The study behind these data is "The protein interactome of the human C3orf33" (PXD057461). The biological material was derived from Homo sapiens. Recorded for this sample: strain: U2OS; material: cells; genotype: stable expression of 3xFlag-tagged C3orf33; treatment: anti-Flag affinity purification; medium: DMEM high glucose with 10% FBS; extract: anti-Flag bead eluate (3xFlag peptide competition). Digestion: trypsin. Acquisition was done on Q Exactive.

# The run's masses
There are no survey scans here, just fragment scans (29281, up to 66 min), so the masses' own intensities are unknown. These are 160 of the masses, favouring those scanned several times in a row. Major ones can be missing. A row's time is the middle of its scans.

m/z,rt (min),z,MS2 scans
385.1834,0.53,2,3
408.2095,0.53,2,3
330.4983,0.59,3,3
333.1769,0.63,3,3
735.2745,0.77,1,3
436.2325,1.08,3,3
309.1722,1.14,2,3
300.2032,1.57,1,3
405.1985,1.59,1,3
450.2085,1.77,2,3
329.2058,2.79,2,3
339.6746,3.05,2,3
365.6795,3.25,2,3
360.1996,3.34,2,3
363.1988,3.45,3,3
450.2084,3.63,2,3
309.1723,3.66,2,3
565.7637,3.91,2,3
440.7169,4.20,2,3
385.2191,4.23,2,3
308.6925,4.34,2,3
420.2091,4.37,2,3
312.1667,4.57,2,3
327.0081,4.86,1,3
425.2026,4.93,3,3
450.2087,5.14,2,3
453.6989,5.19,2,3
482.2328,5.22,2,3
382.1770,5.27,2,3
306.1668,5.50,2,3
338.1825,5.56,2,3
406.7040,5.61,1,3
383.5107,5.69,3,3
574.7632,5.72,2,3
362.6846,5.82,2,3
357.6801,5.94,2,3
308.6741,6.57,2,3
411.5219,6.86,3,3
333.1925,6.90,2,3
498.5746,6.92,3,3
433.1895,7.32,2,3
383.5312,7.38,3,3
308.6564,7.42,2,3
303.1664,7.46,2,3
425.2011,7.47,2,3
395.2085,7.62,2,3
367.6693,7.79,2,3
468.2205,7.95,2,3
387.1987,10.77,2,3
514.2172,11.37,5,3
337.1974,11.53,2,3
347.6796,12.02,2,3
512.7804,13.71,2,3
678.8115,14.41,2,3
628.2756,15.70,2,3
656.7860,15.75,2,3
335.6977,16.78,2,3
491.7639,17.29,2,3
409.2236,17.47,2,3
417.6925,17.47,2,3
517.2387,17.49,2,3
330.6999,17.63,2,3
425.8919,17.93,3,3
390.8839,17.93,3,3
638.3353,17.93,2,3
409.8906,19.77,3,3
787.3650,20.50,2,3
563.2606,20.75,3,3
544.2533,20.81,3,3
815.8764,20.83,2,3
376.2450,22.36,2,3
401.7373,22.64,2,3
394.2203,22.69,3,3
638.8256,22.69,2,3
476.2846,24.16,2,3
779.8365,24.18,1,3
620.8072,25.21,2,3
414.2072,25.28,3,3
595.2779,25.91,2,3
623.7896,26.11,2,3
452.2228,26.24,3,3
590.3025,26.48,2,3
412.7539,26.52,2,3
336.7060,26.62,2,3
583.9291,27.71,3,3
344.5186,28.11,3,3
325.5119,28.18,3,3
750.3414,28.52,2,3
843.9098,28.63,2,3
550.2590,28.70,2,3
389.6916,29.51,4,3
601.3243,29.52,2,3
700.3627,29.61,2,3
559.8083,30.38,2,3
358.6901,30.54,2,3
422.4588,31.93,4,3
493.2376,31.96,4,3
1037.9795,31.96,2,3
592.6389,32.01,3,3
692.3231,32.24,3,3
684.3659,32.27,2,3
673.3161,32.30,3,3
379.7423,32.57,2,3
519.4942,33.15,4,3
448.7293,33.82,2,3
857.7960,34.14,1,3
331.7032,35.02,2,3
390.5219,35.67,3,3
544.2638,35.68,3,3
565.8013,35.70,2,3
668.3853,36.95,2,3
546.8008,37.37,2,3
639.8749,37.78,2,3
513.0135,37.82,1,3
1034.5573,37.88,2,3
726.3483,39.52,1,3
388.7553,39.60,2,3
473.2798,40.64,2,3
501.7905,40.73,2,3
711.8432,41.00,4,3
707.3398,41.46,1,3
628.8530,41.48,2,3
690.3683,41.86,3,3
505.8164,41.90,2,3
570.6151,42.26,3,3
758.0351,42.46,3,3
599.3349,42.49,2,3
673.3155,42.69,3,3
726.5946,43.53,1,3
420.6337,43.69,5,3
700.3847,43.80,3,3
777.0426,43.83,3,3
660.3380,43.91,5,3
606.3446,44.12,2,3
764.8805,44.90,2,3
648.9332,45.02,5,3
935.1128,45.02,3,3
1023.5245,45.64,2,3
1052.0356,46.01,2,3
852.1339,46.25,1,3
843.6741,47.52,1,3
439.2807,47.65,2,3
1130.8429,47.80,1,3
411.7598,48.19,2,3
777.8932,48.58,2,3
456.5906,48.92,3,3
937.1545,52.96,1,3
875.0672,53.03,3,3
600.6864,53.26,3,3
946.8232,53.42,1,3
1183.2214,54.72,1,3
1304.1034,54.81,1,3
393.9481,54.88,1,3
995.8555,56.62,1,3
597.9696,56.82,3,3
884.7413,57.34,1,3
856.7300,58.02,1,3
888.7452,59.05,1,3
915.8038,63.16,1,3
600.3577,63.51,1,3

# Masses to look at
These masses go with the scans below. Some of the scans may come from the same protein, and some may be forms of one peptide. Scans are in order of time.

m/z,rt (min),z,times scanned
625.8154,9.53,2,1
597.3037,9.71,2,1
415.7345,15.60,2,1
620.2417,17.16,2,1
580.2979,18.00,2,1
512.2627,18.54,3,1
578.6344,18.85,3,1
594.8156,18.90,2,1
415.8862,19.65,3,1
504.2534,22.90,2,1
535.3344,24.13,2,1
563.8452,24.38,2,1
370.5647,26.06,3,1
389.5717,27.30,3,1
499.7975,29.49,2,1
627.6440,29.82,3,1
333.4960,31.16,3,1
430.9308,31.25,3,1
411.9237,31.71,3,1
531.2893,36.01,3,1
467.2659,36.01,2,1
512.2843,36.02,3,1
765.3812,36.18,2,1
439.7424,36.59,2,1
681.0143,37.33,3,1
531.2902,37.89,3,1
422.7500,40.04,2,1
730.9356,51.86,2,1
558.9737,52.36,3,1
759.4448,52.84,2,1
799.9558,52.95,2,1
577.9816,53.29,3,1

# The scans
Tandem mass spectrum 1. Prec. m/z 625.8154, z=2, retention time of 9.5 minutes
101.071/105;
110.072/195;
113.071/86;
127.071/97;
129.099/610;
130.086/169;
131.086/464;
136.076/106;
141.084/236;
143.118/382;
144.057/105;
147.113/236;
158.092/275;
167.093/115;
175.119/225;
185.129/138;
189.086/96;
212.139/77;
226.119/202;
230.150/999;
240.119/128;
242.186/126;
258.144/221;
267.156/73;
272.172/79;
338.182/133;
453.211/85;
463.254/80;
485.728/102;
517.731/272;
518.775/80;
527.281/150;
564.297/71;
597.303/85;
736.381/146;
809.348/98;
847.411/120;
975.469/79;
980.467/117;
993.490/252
Possible identities:
1. (cam)-TVEQTATTTNK | low
Matched peaks:
mz,ion
147.113,y1
463.254,y4
564.297,y5
736.381,y7
993.490,y9
258.144,b2
130.086,y1-NH3
847.411,y8-NH3
975.469,y9-H2O
230.150,a2
101.071,imm(Q)

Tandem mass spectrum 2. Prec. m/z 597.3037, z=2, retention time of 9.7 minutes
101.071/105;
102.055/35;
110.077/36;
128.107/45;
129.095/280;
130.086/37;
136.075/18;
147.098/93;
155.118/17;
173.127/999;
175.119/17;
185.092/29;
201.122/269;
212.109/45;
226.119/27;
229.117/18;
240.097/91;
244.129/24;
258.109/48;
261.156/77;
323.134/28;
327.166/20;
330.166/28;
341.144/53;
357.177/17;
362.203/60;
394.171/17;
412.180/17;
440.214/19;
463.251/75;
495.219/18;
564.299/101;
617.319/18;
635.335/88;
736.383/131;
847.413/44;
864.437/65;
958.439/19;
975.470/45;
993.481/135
Possible identities:
1. TVEQTATTTNK | high
Matched peaks:
mz,ion
261.156,y2
362.203,y3
463.251,y4
564.299,y5
635.335,y6
736.383,y7
864.437,y8
993.481,y9
201.122,b2
330.166,b3
130.086,y1-NH3
244.129,y2-NH3
617.319,y6-H2O
847.413,y8-NH3
975.470,y9-H2O
440.214,b4-H2O
173.127,a2
229.117,int. VE
240.097,int. EQ-H2O
258.109,int. EQ
357.177,int. VEQ
101.071,imm(Q)
102.055,imm(E)

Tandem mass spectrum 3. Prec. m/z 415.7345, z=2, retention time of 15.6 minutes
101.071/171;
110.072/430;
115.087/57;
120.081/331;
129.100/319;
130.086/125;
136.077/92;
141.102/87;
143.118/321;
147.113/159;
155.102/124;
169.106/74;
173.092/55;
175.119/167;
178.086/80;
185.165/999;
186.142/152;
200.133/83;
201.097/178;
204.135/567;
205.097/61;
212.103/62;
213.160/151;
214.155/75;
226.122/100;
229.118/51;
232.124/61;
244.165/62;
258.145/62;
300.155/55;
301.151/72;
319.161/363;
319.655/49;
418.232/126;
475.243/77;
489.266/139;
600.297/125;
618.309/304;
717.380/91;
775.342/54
Possible identities:
1. LVEAVDGK | high
Matched peaks:
mz,ion
147.113,y1
204.135,y2
319.161,y3
418.232,y4
489.266,y5
618.309,y6
717.380,y7
213.160,b2
130.086,y1-NH3
301.151,y3-H2O
600.297,y6-H2O
185.165,a2
229.118,int. VE
300.155,int. VEA

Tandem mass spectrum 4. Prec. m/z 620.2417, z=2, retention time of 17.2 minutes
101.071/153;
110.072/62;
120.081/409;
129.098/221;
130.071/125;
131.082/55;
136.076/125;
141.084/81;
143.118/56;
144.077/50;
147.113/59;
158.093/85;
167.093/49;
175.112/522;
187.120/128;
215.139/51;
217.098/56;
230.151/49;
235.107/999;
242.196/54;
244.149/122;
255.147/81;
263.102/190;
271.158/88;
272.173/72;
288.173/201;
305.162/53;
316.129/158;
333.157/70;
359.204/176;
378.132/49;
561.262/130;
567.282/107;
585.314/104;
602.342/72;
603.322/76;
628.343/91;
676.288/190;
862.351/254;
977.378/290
Possible identities:
1. DFDGEDSDSPR | high
Matched peaks:
mz,ion
272.173,y2
359.204,y3
561.262,y5
676.288,y6
862.351,y8
977.378,y9
263.102,b2
378.132,b3
158.093,y1-NH3
255.147,y2-NH3
235.107,a2
120.081,imm(F)

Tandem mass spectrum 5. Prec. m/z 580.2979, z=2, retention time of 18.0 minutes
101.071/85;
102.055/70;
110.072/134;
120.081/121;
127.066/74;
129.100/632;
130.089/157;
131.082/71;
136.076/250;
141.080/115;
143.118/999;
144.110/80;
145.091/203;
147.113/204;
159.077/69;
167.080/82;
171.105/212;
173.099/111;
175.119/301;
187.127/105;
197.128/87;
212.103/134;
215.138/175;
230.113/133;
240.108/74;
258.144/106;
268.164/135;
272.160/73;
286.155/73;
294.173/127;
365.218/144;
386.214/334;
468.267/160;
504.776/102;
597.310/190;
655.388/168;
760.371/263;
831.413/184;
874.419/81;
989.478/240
Possible identities:
1. GIGTAYEGHVR | high
Matched peaks:
mz,ion
175.119,y1
468.267,y4
597.310,y5
760.371,y6
831.413,y7
989.478,y9
143.118,a2
212.103,int. GTA-H2O
230.113,int. GTA
272.160,int. IGT
102.055,imm(E)
110.072,imm(H)
136.076,imm(Y)

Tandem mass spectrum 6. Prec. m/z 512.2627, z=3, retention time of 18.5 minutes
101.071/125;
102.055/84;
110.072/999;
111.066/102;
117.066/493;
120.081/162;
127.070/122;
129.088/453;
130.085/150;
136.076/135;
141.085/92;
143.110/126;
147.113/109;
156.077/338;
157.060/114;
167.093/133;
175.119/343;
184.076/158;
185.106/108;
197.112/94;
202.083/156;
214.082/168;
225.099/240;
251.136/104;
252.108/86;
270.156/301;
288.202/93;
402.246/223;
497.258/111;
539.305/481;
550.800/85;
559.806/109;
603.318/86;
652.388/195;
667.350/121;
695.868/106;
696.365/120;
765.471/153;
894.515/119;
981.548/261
Possible identities:
1. (cam)-SGGASHSELIHNLR | medium
Matched peaks:
mz,ion
175.119,y1
288.202,y2
402.246,y3
539.305,y4
270.156,y4²⁺
652.388,y5
765.471,y6
894.515,y7
981.548,y8
559.806,y9²⁺
603.318,y10²⁺
667.350,y12²⁺
695.868,y13²⁺
202.083,b2
550.800,y9-H2O²⁺
117.066,a1
225.099,int. SH
252.108,int. HN
102.055,imm(E)
110.072,imm(H)
696.365,y13²⁺ M+1

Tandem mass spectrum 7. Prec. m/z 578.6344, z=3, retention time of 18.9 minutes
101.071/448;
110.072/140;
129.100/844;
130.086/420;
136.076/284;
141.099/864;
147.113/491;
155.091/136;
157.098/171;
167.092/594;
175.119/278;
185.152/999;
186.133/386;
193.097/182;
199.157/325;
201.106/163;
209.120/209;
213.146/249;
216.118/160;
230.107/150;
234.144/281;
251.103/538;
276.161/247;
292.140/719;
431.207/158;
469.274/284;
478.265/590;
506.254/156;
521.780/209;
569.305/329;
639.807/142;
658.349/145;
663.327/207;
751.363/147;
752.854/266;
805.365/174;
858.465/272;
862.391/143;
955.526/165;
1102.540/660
Possible identities:
1. (cam)-VLQPHPVTPSDTETR | very low
2. VLQPH(cam)PVTPSDTETR | very low
Too few site-determining ions to place the modification firmly.
Matched peaks under the best match:
mz,ion
175.119,y1
276.161,y2
506.254,y4
805.365,y7
1102.540,y10
157.098,b1
478.265,b4-NH3
129.100,a1
101.071,imm(Q)
110.072,imm(H)

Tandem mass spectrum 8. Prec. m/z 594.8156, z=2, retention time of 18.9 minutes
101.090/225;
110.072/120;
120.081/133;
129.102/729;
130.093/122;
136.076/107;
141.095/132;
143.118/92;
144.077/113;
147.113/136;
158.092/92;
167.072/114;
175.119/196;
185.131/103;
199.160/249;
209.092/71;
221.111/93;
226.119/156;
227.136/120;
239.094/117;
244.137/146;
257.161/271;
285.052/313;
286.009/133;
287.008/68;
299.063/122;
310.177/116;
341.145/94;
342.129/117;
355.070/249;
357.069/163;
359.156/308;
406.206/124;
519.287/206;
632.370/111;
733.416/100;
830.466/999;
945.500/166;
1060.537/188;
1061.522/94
Possible identities:
1. KDDPTLLSSGR | high
Matched peaks:
mz,ion
175.119,y1
406.206,y4
519.287,y5
632.370,y6
733.416,y7
830.466,y8
945.500,y9
1060.537,y10
359.156,b3
158.092,y1-NH3
226.119,b2-H2O
341.145,b3-H2O
342.129,b3-NH3

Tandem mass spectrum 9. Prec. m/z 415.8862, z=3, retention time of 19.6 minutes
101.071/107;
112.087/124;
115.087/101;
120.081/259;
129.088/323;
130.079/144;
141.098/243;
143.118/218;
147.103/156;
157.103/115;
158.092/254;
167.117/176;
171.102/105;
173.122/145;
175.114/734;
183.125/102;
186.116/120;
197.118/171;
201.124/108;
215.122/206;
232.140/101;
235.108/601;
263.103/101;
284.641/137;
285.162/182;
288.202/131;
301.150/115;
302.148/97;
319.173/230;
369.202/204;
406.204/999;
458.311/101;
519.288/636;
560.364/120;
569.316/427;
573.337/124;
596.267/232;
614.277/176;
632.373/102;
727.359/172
Against scan 8, this peptide measures about 57.02 Da heavier. Shared peaks include scan 8's y4, y5 and y6. Moved by the same mass: scan 8's y1 to 232.140 (y2 here).
Possible identities:
1. (cam)-KDDPTLLSSGR | medium
Matched peaks:
mz,ion
232.140,y2
319.173,y3
406.204,y4
519.288,y5
632.373,y6
301.150,b2
614.277,b5
727.359,b6
158.092,y1-NH3
302.148,y3-NH3
596.267,b5-H2O
112.087,imm(R-NH3)

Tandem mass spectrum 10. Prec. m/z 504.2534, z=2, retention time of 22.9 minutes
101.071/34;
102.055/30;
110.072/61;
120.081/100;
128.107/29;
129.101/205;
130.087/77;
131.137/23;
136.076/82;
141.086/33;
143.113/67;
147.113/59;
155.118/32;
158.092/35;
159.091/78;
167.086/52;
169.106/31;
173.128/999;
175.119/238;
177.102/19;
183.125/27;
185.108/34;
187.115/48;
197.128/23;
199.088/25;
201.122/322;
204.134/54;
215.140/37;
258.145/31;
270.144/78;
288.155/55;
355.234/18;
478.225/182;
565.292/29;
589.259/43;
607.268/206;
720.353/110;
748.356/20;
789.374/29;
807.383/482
Possible identities:
1. SLSLESTDR | high
Matched peaks:
mz,ion
175.119,y1
478.225,y4
607.268,y5
720.353,y6
807.383,y7
201.122,b2
288.155,b3
158.092,y1-NH3
589.259,y5-H2O
789.374,y7-H2O
270.144,b3-H2O
173.128,a2
102.055,imm(E)

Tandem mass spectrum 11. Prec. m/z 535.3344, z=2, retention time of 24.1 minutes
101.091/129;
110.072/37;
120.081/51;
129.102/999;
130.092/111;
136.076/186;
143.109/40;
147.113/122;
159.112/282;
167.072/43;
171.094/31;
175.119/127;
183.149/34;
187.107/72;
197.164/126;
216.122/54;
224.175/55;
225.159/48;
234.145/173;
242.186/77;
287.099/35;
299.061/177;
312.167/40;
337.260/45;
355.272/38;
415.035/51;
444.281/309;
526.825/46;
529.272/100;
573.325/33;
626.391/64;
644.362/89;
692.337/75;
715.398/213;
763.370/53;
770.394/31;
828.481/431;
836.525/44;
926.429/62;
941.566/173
Possible identities:
1. KLLAAEPLSK | high
Matched peaks:
mz,ion
147.113,y1
234.145,y2
444.281,y4
573.325,y5
644.362,y6
715.398,y7
828.481,y8
941.566,y9
242.186,b2
355.272,b3
626.391,b6
836.525,b8
129.102,y1-H2O
224.175,b2-H2O
225.159,b2-NH3
337.260,b3-H2O
526.825,p-NH3²⁺

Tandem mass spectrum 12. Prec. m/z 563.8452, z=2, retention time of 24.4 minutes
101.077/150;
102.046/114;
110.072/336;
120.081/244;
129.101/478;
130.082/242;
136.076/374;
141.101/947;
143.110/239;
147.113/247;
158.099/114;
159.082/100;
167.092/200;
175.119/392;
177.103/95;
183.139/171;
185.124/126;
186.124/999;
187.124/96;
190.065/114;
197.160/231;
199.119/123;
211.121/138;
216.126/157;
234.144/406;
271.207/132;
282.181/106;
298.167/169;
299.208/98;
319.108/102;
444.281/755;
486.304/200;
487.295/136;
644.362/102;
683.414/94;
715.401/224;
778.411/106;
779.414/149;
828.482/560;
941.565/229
Against scan 11, this peptide measures about 57.02 Da heavier. Recurring here: scan 11's y1, y2, y4, y6, y7, y8 and y9. Moved by the same mass: that scan's b2 to 299.208, b6 to 683.414.
Possible identities:
1. (cam)-KLLAAEPLSK | medium
2. K(cam)LLAAEPLSK | very low
Too few site-determining ions to place the modification firmly.
Matched peaks under the best match:
mz,ion
147.113,y1
234.144,y2
444.281,y4
644.362,y6
715.401,y7
828.482,y8
941.565,y9
186.124,b1
299.208,b2
683.414,b6
129.101,y1-H2O
282.181,b2-NH3

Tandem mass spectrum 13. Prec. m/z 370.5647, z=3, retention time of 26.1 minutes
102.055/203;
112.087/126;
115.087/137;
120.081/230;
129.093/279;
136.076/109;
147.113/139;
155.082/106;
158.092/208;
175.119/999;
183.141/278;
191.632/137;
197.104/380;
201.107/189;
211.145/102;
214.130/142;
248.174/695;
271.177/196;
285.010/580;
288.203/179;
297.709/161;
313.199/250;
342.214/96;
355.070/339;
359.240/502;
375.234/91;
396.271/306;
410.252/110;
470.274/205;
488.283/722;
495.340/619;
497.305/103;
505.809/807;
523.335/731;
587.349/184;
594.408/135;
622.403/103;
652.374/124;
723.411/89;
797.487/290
Possible identities:
1. VGRPIVEALR | high
Matched peaks:
mz,ion
175.119,y1
288.203,y2
359.240,y3
488.283,y4
587.349,y5
797.487,y7
505.809,y9²⁺
313.199,b3
410.252,b4
523.335,b5
622.403,b6
158.092,y1-NH3
271.177,y2-NH3
342.214,y3-NH3
470.274,y4-H2O
495.340,a5
594.408,a6
211.145,int. PI
214.130,int. GR
102.055,imm(E)
112.087,imm(R-NH3)

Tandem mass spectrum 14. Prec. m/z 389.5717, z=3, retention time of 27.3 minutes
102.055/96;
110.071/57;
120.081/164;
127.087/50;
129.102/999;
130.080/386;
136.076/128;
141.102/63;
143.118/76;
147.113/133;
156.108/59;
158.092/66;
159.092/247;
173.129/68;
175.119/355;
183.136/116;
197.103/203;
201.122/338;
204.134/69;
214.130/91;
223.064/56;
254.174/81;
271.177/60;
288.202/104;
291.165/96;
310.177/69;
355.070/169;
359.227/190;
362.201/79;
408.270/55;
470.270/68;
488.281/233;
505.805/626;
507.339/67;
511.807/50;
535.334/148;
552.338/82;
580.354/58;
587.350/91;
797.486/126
Against scan 13, this peptide measures about 57.02 Da heavier. The peaks in common include scan 13's y1, y2, y4, y5, y7 and y9²⁺. Moved by the same mass: scan 13's b5 to 580.354.
Possible identities:
1. (cam)-VGRPIVEALR | medium
Matched peaks:
mz,ion
175.119,y1
288.202,y2
488.281,y4
587.350,y5
797.486,y7
505.805,y9²⁺
580.354,b5
158.092,y1-NH3
271.177,y2-NH3
470.270,y4-H2O
129.102,a1
214.130,int. GR
102.055,imm(E)

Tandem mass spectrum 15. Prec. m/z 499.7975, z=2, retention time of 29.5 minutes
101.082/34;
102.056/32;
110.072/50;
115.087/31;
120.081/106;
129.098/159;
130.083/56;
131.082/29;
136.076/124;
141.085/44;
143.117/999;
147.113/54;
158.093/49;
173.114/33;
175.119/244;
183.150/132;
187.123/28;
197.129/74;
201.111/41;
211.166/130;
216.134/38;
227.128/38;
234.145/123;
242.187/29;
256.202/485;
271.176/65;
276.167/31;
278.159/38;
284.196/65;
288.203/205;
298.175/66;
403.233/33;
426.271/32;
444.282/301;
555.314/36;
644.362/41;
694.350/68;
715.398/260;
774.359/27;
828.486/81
Relative to scan 11, this peptide measures about 71.07 Da lighter. Shared peaks include that scan's y1, y2, y4, y6, y7 and y8. Moved by the same mass: scan 11's b3 to 284.196 (b2 here), b6 to 555.314 (b5 here).
Possible identities:
1. (cam)-LLAAEPLSK | fairly high
Matched peaks:
mz,ion
147.113,y1
234.145,y2
444.282,y4
644.362,y6
715.398,y7
828.486,y8
284.196,b2
426.271,b4
555.314,b5
216.134,y2-H2O
278.159,y5-H2O²⁺
143.117,a1
256.202,a2
298.175,int. PLS
102.056,imm(E)

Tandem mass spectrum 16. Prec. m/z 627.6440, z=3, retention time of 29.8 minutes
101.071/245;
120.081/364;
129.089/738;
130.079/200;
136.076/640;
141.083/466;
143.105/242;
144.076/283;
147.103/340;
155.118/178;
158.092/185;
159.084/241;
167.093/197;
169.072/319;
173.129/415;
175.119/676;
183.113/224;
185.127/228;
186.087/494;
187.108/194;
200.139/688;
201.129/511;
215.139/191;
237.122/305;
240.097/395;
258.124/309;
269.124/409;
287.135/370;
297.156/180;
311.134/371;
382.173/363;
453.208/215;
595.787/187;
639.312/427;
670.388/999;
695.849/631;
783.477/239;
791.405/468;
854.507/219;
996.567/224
Possible identities: no peptide assigned

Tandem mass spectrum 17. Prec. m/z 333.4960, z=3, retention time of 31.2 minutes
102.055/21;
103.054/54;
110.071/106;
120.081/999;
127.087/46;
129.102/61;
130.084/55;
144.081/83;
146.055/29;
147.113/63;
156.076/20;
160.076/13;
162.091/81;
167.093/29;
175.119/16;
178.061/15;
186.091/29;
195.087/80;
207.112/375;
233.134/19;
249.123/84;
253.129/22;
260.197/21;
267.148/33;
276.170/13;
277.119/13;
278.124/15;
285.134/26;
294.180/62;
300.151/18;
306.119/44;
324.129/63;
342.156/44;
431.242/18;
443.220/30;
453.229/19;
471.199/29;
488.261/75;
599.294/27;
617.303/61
Possible identities:
1. SFFEGHFK | high
Matched peaks:
mz,ion
147.113,y1
294.180,y2
431.242,y3
488.261,y4
617.303,y5
129.102,y1-H2O
130.084,y1-NH3
276.170,y2-H2O
599.294,y5-H2O
300.151,y5-H2O²⁺
207.112,a2
167.093,int. GH-CO
195.087,int. GH
249.123,int. FE-CO
277.119,int. FE
285.134,int. HF
306.119,int. EGH-H2O
324.129,int. EGH
342.156,int. GHF
471.199,int. FEGH
102.055,imm(E)
110.071,imm(H)
120.081,imm(F)

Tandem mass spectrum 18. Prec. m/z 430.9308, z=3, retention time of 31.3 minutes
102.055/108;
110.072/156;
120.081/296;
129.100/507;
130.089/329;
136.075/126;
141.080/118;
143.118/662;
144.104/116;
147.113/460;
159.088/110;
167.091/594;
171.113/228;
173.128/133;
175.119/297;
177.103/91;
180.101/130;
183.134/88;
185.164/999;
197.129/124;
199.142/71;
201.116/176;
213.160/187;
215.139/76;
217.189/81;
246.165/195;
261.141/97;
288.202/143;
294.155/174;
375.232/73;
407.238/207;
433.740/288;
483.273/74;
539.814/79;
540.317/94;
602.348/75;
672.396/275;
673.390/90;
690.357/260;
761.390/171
Possible identities:
1. LVIVH(cam)PEVTVK | fairly high
Matched peaks:
mz,ion
147.113,y1
672.396,y6
433.740,y7²⁺
483.273,y8²⁺
539.814,y9²⁺
213.160,b2
130.089,y1-NH3
215.139,y4-NH3²⁺
185.164,a2
407.238,int. IVH(cam)
102.055,imm(E)
110.072,imm(H)
540.317,y9²⁺ M+1

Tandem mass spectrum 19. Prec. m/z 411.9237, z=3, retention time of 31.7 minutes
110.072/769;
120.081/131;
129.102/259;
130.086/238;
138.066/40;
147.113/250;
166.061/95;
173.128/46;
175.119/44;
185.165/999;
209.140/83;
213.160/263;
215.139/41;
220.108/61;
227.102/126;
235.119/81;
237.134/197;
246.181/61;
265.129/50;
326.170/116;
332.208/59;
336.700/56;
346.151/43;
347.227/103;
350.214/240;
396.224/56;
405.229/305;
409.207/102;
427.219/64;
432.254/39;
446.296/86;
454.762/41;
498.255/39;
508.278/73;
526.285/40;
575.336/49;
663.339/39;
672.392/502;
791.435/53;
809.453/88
Relative to scan 18, this peptide measures about 57.02 Da lighter. The peaks in common include that scan's b2, y1 and y6. Shifted by that mass, divided by the ion's charge: scan 18's y7²⁺ to 405.229, y8²⁺ to 454.762.
Possible identities:
1. LVIVHPEVTVK | high
Matched peaks:
mz,ion
147.113,y1
246.181,y2
347.227,y3
446.296,y4
575.336,y5
672.392,y6
336.700,y6²⁺
809.453,y7
405.229,y7²⁺
454.762,y8²⁺
213.160,b2
129.102,y1-H2O
130.086,y1-NH3
215.139,y4-NH3²⁺
791.435,y7-H2O
396.224,y7-H2O²⁺
185.165,a2
209.140,int. VH-CO
227.102,int. PE
235.119,int. HP
237.134,int. VH
326.170,int. PEV
427.219,int. PEVT
526.285,int. PEVTV
110.072,imm(H)

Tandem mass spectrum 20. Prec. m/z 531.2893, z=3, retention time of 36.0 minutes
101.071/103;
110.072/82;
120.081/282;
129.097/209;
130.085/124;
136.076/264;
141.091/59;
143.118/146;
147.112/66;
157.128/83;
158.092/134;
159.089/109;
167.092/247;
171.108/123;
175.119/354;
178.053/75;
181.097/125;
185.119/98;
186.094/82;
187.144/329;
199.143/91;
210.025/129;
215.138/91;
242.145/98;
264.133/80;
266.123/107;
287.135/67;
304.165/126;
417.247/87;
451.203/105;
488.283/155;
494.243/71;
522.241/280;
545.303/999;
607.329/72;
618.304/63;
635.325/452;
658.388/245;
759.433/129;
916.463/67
Possible identities:
1. (cam)-NAAHALPTTLGALER | low
2. NAAH(cam)ALPTTLGALER | very low
Too few site-determining ions to place the modification firmly.
Matched peaks under the best match:
mz,ion
175.119,y1
304.165,y2
417.247,y3
488.283,y4
545.303,y5
658.388,y6
759.433,y7
451.203,b4
522.241,b5
635.325,b6
158.092,y1-NH3
287.135,y2-NH3
618.304,b6-NH3
916.463,b9-H2O
494.243,a5
607.329,a6
187.144,int. TL-CO
215.138,int. TL
110.072,imm(H)

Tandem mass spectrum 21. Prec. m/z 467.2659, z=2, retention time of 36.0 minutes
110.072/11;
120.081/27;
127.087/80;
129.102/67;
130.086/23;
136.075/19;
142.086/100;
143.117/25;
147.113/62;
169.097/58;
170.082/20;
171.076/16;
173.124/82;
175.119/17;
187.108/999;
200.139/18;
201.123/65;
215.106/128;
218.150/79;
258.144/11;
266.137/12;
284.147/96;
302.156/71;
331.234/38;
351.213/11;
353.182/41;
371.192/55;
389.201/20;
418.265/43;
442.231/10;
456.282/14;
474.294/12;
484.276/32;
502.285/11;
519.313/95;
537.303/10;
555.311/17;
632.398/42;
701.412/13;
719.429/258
Possible identities:
1. DVSLTSLAK | high
Matched peaks:
mz,ion
147.113,y1
218.150,y2
331.234,y3
418.265,y4
519.313,y5
632.398,y6
719.429,y7
129.102,y1-H2O
130.086,y1-NH3
200.139,y2-H2O
201.123,y2-NH3
502.285,y5-NH3
701.412,y7-H2O
351.213,y7-H2O²⁺
187.108,a2
389.201,int. SLTS

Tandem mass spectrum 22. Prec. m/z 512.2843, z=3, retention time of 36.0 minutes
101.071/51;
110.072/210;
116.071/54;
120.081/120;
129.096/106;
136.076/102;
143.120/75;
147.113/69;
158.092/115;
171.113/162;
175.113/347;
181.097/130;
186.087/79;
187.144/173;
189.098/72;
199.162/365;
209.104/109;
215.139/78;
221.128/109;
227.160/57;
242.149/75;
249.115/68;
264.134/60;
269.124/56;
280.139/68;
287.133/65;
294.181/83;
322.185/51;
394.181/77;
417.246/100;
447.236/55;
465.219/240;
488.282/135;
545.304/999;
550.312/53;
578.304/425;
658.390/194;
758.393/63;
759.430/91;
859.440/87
Possible identities:
1. NAAHALPTTLGALER | high
Matched peaks:
mz,ion
417.246,y3
488.282,y4
545.304,y5
658.390,y6
759.430,y7
186.087,b2
394.181,b4
465.219,b5
578.304,b6
287.133,y2-NH3
758.393,b8-H2O
859.440,b9-H2O
158.092,a2
550.312,a6
171.113,int. LG
187.144,int. TL-CO
209.104,int. AH
215.139,int. TL
242.149,int. LGA
280.139,int. AAH
322.185,int. HAL
110.072,imm(H)

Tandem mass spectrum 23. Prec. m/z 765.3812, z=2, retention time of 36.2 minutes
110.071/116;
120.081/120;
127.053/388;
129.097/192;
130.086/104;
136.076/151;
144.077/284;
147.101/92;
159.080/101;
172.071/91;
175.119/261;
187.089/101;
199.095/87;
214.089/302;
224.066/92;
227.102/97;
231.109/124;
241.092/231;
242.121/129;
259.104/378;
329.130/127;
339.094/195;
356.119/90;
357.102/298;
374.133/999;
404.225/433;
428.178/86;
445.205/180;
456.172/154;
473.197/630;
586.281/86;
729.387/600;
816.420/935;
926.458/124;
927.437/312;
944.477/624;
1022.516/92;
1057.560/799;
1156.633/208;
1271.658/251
Possible identities:
1. (cam)-NSDVLQSPLDSAAR | medium
Matched peaks:
mz,ion
175.119,y1
404.225,y4
729.387,y7
816.420,y8
944.477,y9
1057.560,y10
1156.633,y11
1271.658,y12
172.071,b1
259.104,b2
374.133,b3
473.197,b4
586.281,b5
241.092,b2-H2O
356.119,b3-H2O
357.102,b3-NH3
456.172,b4-NH3
144.077,a1
231.109,a2
445.205,a4

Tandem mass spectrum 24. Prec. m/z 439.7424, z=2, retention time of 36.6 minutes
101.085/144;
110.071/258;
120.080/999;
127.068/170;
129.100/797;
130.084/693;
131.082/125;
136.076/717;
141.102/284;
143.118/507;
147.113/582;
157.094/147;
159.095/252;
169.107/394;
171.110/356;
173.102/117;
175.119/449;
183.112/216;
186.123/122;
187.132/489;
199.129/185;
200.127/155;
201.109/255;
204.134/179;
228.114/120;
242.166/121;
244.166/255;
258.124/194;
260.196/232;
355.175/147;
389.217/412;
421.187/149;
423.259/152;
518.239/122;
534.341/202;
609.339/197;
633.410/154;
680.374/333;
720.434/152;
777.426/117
Possible identities:
1. TPAWYLK | high
Matched peaks:
mz,ion
147.113,y1
260.196,y2
423.259,y3
609.339,y4
680.374,y5
777.426,y6
389.217,y6²⁺
130.084,y1-NH3
171.110,a2
355.175,int. PAW
421.187,int. AWY
518.239,int. PAWY
136.076,imm(Y)

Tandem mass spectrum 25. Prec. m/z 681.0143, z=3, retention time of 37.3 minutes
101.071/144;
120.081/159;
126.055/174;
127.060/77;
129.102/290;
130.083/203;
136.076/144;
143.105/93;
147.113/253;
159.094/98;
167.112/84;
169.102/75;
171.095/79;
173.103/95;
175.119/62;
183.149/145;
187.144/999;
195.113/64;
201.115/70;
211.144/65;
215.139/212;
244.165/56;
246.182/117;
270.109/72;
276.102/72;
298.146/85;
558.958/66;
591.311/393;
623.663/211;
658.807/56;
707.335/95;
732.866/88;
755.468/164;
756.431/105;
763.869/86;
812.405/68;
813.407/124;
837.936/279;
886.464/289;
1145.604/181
Possible identities:
1. GDPPPISDAEFRPSSEIVK | fairly high
Matched peaks:
mz,ion
147.113,y1
246.182,y2
732.866,y13²⁺
837.936,y15²⁺
886.464,y16²⁺
591.311,y16³⁺
623.663,y17³⁺
270.109,b3
129.102,y1-H2O
120.081,imm(F)

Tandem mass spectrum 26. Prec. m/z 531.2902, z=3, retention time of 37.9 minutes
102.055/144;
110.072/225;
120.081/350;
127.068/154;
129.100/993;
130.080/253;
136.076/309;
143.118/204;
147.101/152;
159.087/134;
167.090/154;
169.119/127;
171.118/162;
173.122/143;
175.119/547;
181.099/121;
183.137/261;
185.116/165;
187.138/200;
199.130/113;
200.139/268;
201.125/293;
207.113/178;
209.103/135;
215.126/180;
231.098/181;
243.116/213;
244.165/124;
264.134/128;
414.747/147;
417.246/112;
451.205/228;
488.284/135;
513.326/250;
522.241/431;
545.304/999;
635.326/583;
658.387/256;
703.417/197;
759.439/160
Possible identities:
1. NAAH(cam)ALPTTLGALER | low
2. (cam)-NAAHALPTTLGALER | very low
Too few site-determining ions to place the modification firmly.
Matched peaks under the best match:
mz,ion
175.119,y1
417.246,y3
488.284,y4
545.304,y5
658.387,y6
759.439,y7
451.205,b4
522.241,b5
635.326,b6
102.055,imm(E)
110.072,imm(H)

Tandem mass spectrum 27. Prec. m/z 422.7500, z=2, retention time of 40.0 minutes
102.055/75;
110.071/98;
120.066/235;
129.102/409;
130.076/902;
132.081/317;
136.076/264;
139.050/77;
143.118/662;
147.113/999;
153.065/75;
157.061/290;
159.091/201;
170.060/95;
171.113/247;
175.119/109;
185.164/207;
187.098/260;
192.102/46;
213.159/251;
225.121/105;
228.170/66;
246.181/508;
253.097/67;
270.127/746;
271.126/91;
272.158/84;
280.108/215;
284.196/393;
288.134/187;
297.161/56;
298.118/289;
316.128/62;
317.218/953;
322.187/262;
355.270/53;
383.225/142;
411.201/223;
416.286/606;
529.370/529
Possible identities:
1. EWLVAVK | high
Matched peaks:
mz,ion
147.113,y1
246.181,y2
317.218,y3
416.286,y4
529.370,y5
316.128,b2
129.102,y1-H2O
228.170,y2-H2O
298.118,b2-H2O
411.201,b3-H2O
102.055,a1
288.134,a2
143.118,int. VA-CO
171.113,int. VA
185.164,int. LV-CO
213.159,int. LV
284.196,int. LVA
159.091,imm(W)

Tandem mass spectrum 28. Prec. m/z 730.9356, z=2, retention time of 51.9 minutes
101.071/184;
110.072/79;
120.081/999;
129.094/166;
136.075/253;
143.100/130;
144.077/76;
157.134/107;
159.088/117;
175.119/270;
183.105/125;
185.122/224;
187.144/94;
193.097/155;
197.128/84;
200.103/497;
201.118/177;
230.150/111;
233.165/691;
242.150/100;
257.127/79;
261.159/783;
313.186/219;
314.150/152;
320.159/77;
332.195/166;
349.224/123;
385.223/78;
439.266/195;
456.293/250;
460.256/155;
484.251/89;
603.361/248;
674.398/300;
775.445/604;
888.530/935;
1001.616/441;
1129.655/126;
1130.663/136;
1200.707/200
Possible identities:
1. FLAQILTAFPALR | high
Matched peaks:
mz,ion
175.119,y1
456.293,y4
603.361,y5
674.398,y6
775.445,y7
888.530,y8
1001.616,y9
1200.707,y11
261.159,b2
332.195,b3
460.256,b4
439.266,y4-NH3
233.165,a2
200.103,int. AQ
242.150,int. QI
313.186,int. LAQ
320.159,int. TAF
101.071,imm(Q)
120.081,imm(F)

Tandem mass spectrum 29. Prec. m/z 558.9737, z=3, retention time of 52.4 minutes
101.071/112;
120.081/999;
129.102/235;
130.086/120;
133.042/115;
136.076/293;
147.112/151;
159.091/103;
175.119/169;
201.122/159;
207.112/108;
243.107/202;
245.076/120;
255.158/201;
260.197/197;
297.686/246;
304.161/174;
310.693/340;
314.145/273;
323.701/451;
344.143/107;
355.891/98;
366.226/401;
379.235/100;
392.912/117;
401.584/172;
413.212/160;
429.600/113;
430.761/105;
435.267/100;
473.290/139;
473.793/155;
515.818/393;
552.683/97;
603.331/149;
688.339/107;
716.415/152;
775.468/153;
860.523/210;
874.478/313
Possible identities:
1. NQAVQFISALVDELK | high
Matched peaks:
mz,ion
147.112,y1
260.197,y2
603.331,y5
716.415,y6
874.478,y8
243.107,b2
314.145,b3
413.212,b4
688.339,b6
129.102,y1-H2O
130.086,y1-NH3
344.143,int. VDE
101.071,imm(Q)
120.081,imm(F)

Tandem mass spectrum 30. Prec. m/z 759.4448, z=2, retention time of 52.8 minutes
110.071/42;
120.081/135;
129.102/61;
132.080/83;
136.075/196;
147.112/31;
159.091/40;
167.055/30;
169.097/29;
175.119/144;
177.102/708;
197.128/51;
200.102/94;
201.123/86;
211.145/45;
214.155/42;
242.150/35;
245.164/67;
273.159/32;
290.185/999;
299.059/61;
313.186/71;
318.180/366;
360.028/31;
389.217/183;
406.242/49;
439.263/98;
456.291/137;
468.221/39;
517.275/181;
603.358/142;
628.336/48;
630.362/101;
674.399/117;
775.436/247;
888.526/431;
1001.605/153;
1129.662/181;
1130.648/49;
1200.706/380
Compared with scan 28, the neutral mass is about 57.02 Da heavier. The peaks in common include scan 28's y1, y4, y5, y6, y7, y8, y9 and y11. Shifted by that mass: that scan's b2 to 318.180, b3 to 389.217, b4 to 517.275.
Possible identities:
1. (cam)-FLAQILTAFPALR | medium
Matched peaks:
mz,ion
175.119,y1
456.291,y4
603.358,y5
674.399,y6
775.436,y7
888.526,y8
1001.605,y9
1129.662,y10
1200.706,y11
318.180,b2
389.217,b3
517.275,b4
630.362,b5
439.263,y4-NH3
177.102,a1
290.185,a2
169.097,int. PA
200.102,int. AQ
214.155,int. QI-CO
242.150,int. QI
313.186,int. LAQ
120.081,imm(F)

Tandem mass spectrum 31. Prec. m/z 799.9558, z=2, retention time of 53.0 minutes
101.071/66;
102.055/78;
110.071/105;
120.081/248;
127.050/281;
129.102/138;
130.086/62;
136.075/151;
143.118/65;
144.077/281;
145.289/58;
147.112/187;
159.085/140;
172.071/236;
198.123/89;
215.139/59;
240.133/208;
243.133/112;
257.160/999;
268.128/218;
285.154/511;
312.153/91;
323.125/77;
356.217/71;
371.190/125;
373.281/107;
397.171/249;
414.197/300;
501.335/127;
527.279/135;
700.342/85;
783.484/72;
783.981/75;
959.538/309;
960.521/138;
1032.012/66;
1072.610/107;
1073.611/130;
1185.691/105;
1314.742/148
Possible identities:
1. (cam)-NLELLSEIEQLIK | medium
Matched peaks:
mz,ion
147.112,y1
373.281,y3
501.335,y4
959.538,y8
1072.610,y9
1185.691,y10
1314.742,y11
172.071,b1
285.154,b2
414.197,b3
527.279,b4
129.102,y1-H2O
130.086,y1-NH3
268.128,b2-NH3
397.171,b3-NH3
144.077,a1
257.160,a2
215.139,int. LE-CO
243.133,int. LE
356.217,int. LEL
371.190,int. IEQ
101.071,imm(Q)
102.055,imm(E)
1073.611,y9 M+1

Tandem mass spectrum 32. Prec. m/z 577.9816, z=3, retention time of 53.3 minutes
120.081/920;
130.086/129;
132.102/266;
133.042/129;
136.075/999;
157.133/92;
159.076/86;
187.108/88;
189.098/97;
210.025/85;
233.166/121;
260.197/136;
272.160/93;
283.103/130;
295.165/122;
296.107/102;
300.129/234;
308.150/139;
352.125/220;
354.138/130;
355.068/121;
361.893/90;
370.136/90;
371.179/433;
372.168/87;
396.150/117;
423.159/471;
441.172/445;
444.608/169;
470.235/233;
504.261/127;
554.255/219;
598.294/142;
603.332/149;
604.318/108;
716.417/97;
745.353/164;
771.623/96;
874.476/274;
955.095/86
Against scan 29, the neutral mass is about 57.02 Da heavier. The peaks in common include that scan's y2, y5, y6 and y8. Shifted by that mass: that scan's b2 to 300.129, b4 to 470.235, b6 to 745.353.
Possible identities:
1. (cam)-NQAVQFISALVDELK | medium
Matched peaks:
mz,ion
260.197,y2
504.261,y4
603.332,y5
716.417,y6
874.476,y8
300.129,b2
470.235,b4
598.294,b5
745.353,b6
130.086,y1-NH3
283.103,b2-NH3
354.138,b3-NH3
272.160,int. ISA
120.081,imm(F)

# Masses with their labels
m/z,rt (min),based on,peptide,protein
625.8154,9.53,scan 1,(cam)-TVEQTATTTNK (uncertain),"SNRPB2, if the peptide is right"
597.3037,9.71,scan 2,TVEQTATTTNK,SNRPB2
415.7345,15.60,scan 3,LVEAVDGK,COLGALT1 (or a close relative)
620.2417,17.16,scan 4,DFDGEDSDSPR,CDC42BPA
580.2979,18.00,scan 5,GIGTAYEGHVR,CDC42BPA
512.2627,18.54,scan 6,(cam)-SGGASHSELIHNLR (uncertain),"PCMT1, if the peptide is right"
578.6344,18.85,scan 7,(cam)-VLQPHPVTPSDTETR (only a guess),"GEMIN4, if the peptide is right"
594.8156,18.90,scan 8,KDDPTLLSSGR,PCMT1
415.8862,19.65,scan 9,(cam)-KDDPTLLSSGR (uncertain),"PCMT1, if the peptide is right"
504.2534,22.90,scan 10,SLSLESTDR,CDC42BPA
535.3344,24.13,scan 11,KLLAAEPLSK,COLGALT1
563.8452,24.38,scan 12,(cam)-KLLAAEPLSK (site uncertain),COLGALT1
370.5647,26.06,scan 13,VGRPIVEALR,GEMIN4
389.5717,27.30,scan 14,(cam)-VGRPIVEALR (uncertain),"GEMIN4, if the peptide is right"
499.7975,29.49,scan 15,(cam)-LLAAEPLSK,COLGALT1
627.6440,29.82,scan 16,unlabelled,-
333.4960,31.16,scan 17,SFFEGHFK,GEMIN4
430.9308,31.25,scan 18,LVIVH(cam)PEVTVK,GEMIN4
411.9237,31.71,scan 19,LVIVHPEVTVK,GEMIN4
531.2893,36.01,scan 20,(cam)-NAAHALPTTLGALER (only a guess),"COLGALT1, if the peptide is right"
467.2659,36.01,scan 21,DVSLTSLAK,GEMIN4
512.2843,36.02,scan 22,NAAHALPTTLGALER,COLGALT1
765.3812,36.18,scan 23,(cam)-NSDVLQSPLDSAAR (uncertain),"COLGALT1, if the peptide is right"
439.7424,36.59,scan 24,TPAWYLK,MAP3K5
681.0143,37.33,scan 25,GDPPPISDAEFRPSSEIVK,PLEKHG3
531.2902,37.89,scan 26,NAAH(cam)ALPTTLGALER (only a guess),"COLGALT1, if the peptide is right"
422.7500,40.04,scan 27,EWLVAVK,COLGALT1
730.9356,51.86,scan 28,FLAQILTAFPALR,GEMIN4
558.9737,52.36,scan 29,NQAVQFISALVDELK,NCAPD3
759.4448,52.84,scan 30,(cam)-FLAQILTAFPALR (uncertain),"GEMIN4, if the peptide is right"
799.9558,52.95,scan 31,(cam)-NLELLSEIEQLIK (uncertain),"CDC42BPA, if the peptide is right"
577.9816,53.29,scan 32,(cam)-NQAVQFISALVDELK (uncertain),"NCAPD3, if the peptide is right"

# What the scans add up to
- Scans 3, 11, 12, 15, 22 and 27: 5 peptides of Procollagen galactosyltransferase 1 (COLGALT1, Q8NBJ5). These scans cover residues 62-76, 103-109, 371-378 and 508-517 of its 622 residues. 1 of the peptides could also come from a close relative. Scans 20, 23 and 26 may belong here too.
- Scans 4, 5 and 10: 3 peptides of Serine/threonine-protein kinase MRCK alpha (CDC42BPA, Q5VT25). These scans cover residues 1080-1090, 1685-1695 and 1719-1727 of its 1732 residues. Scan 31 may belong here too.
- Scans 13, 17, 18, 19, 21 and 28: 5 peptides of Gem-associated protein 4 (GEMIN4, P57678). These scans cover residues 42-51, 299-307, 552-562, 577-589 and 776-783 of its 1058 residues. Scans 7, 14 and 30 may belong here too.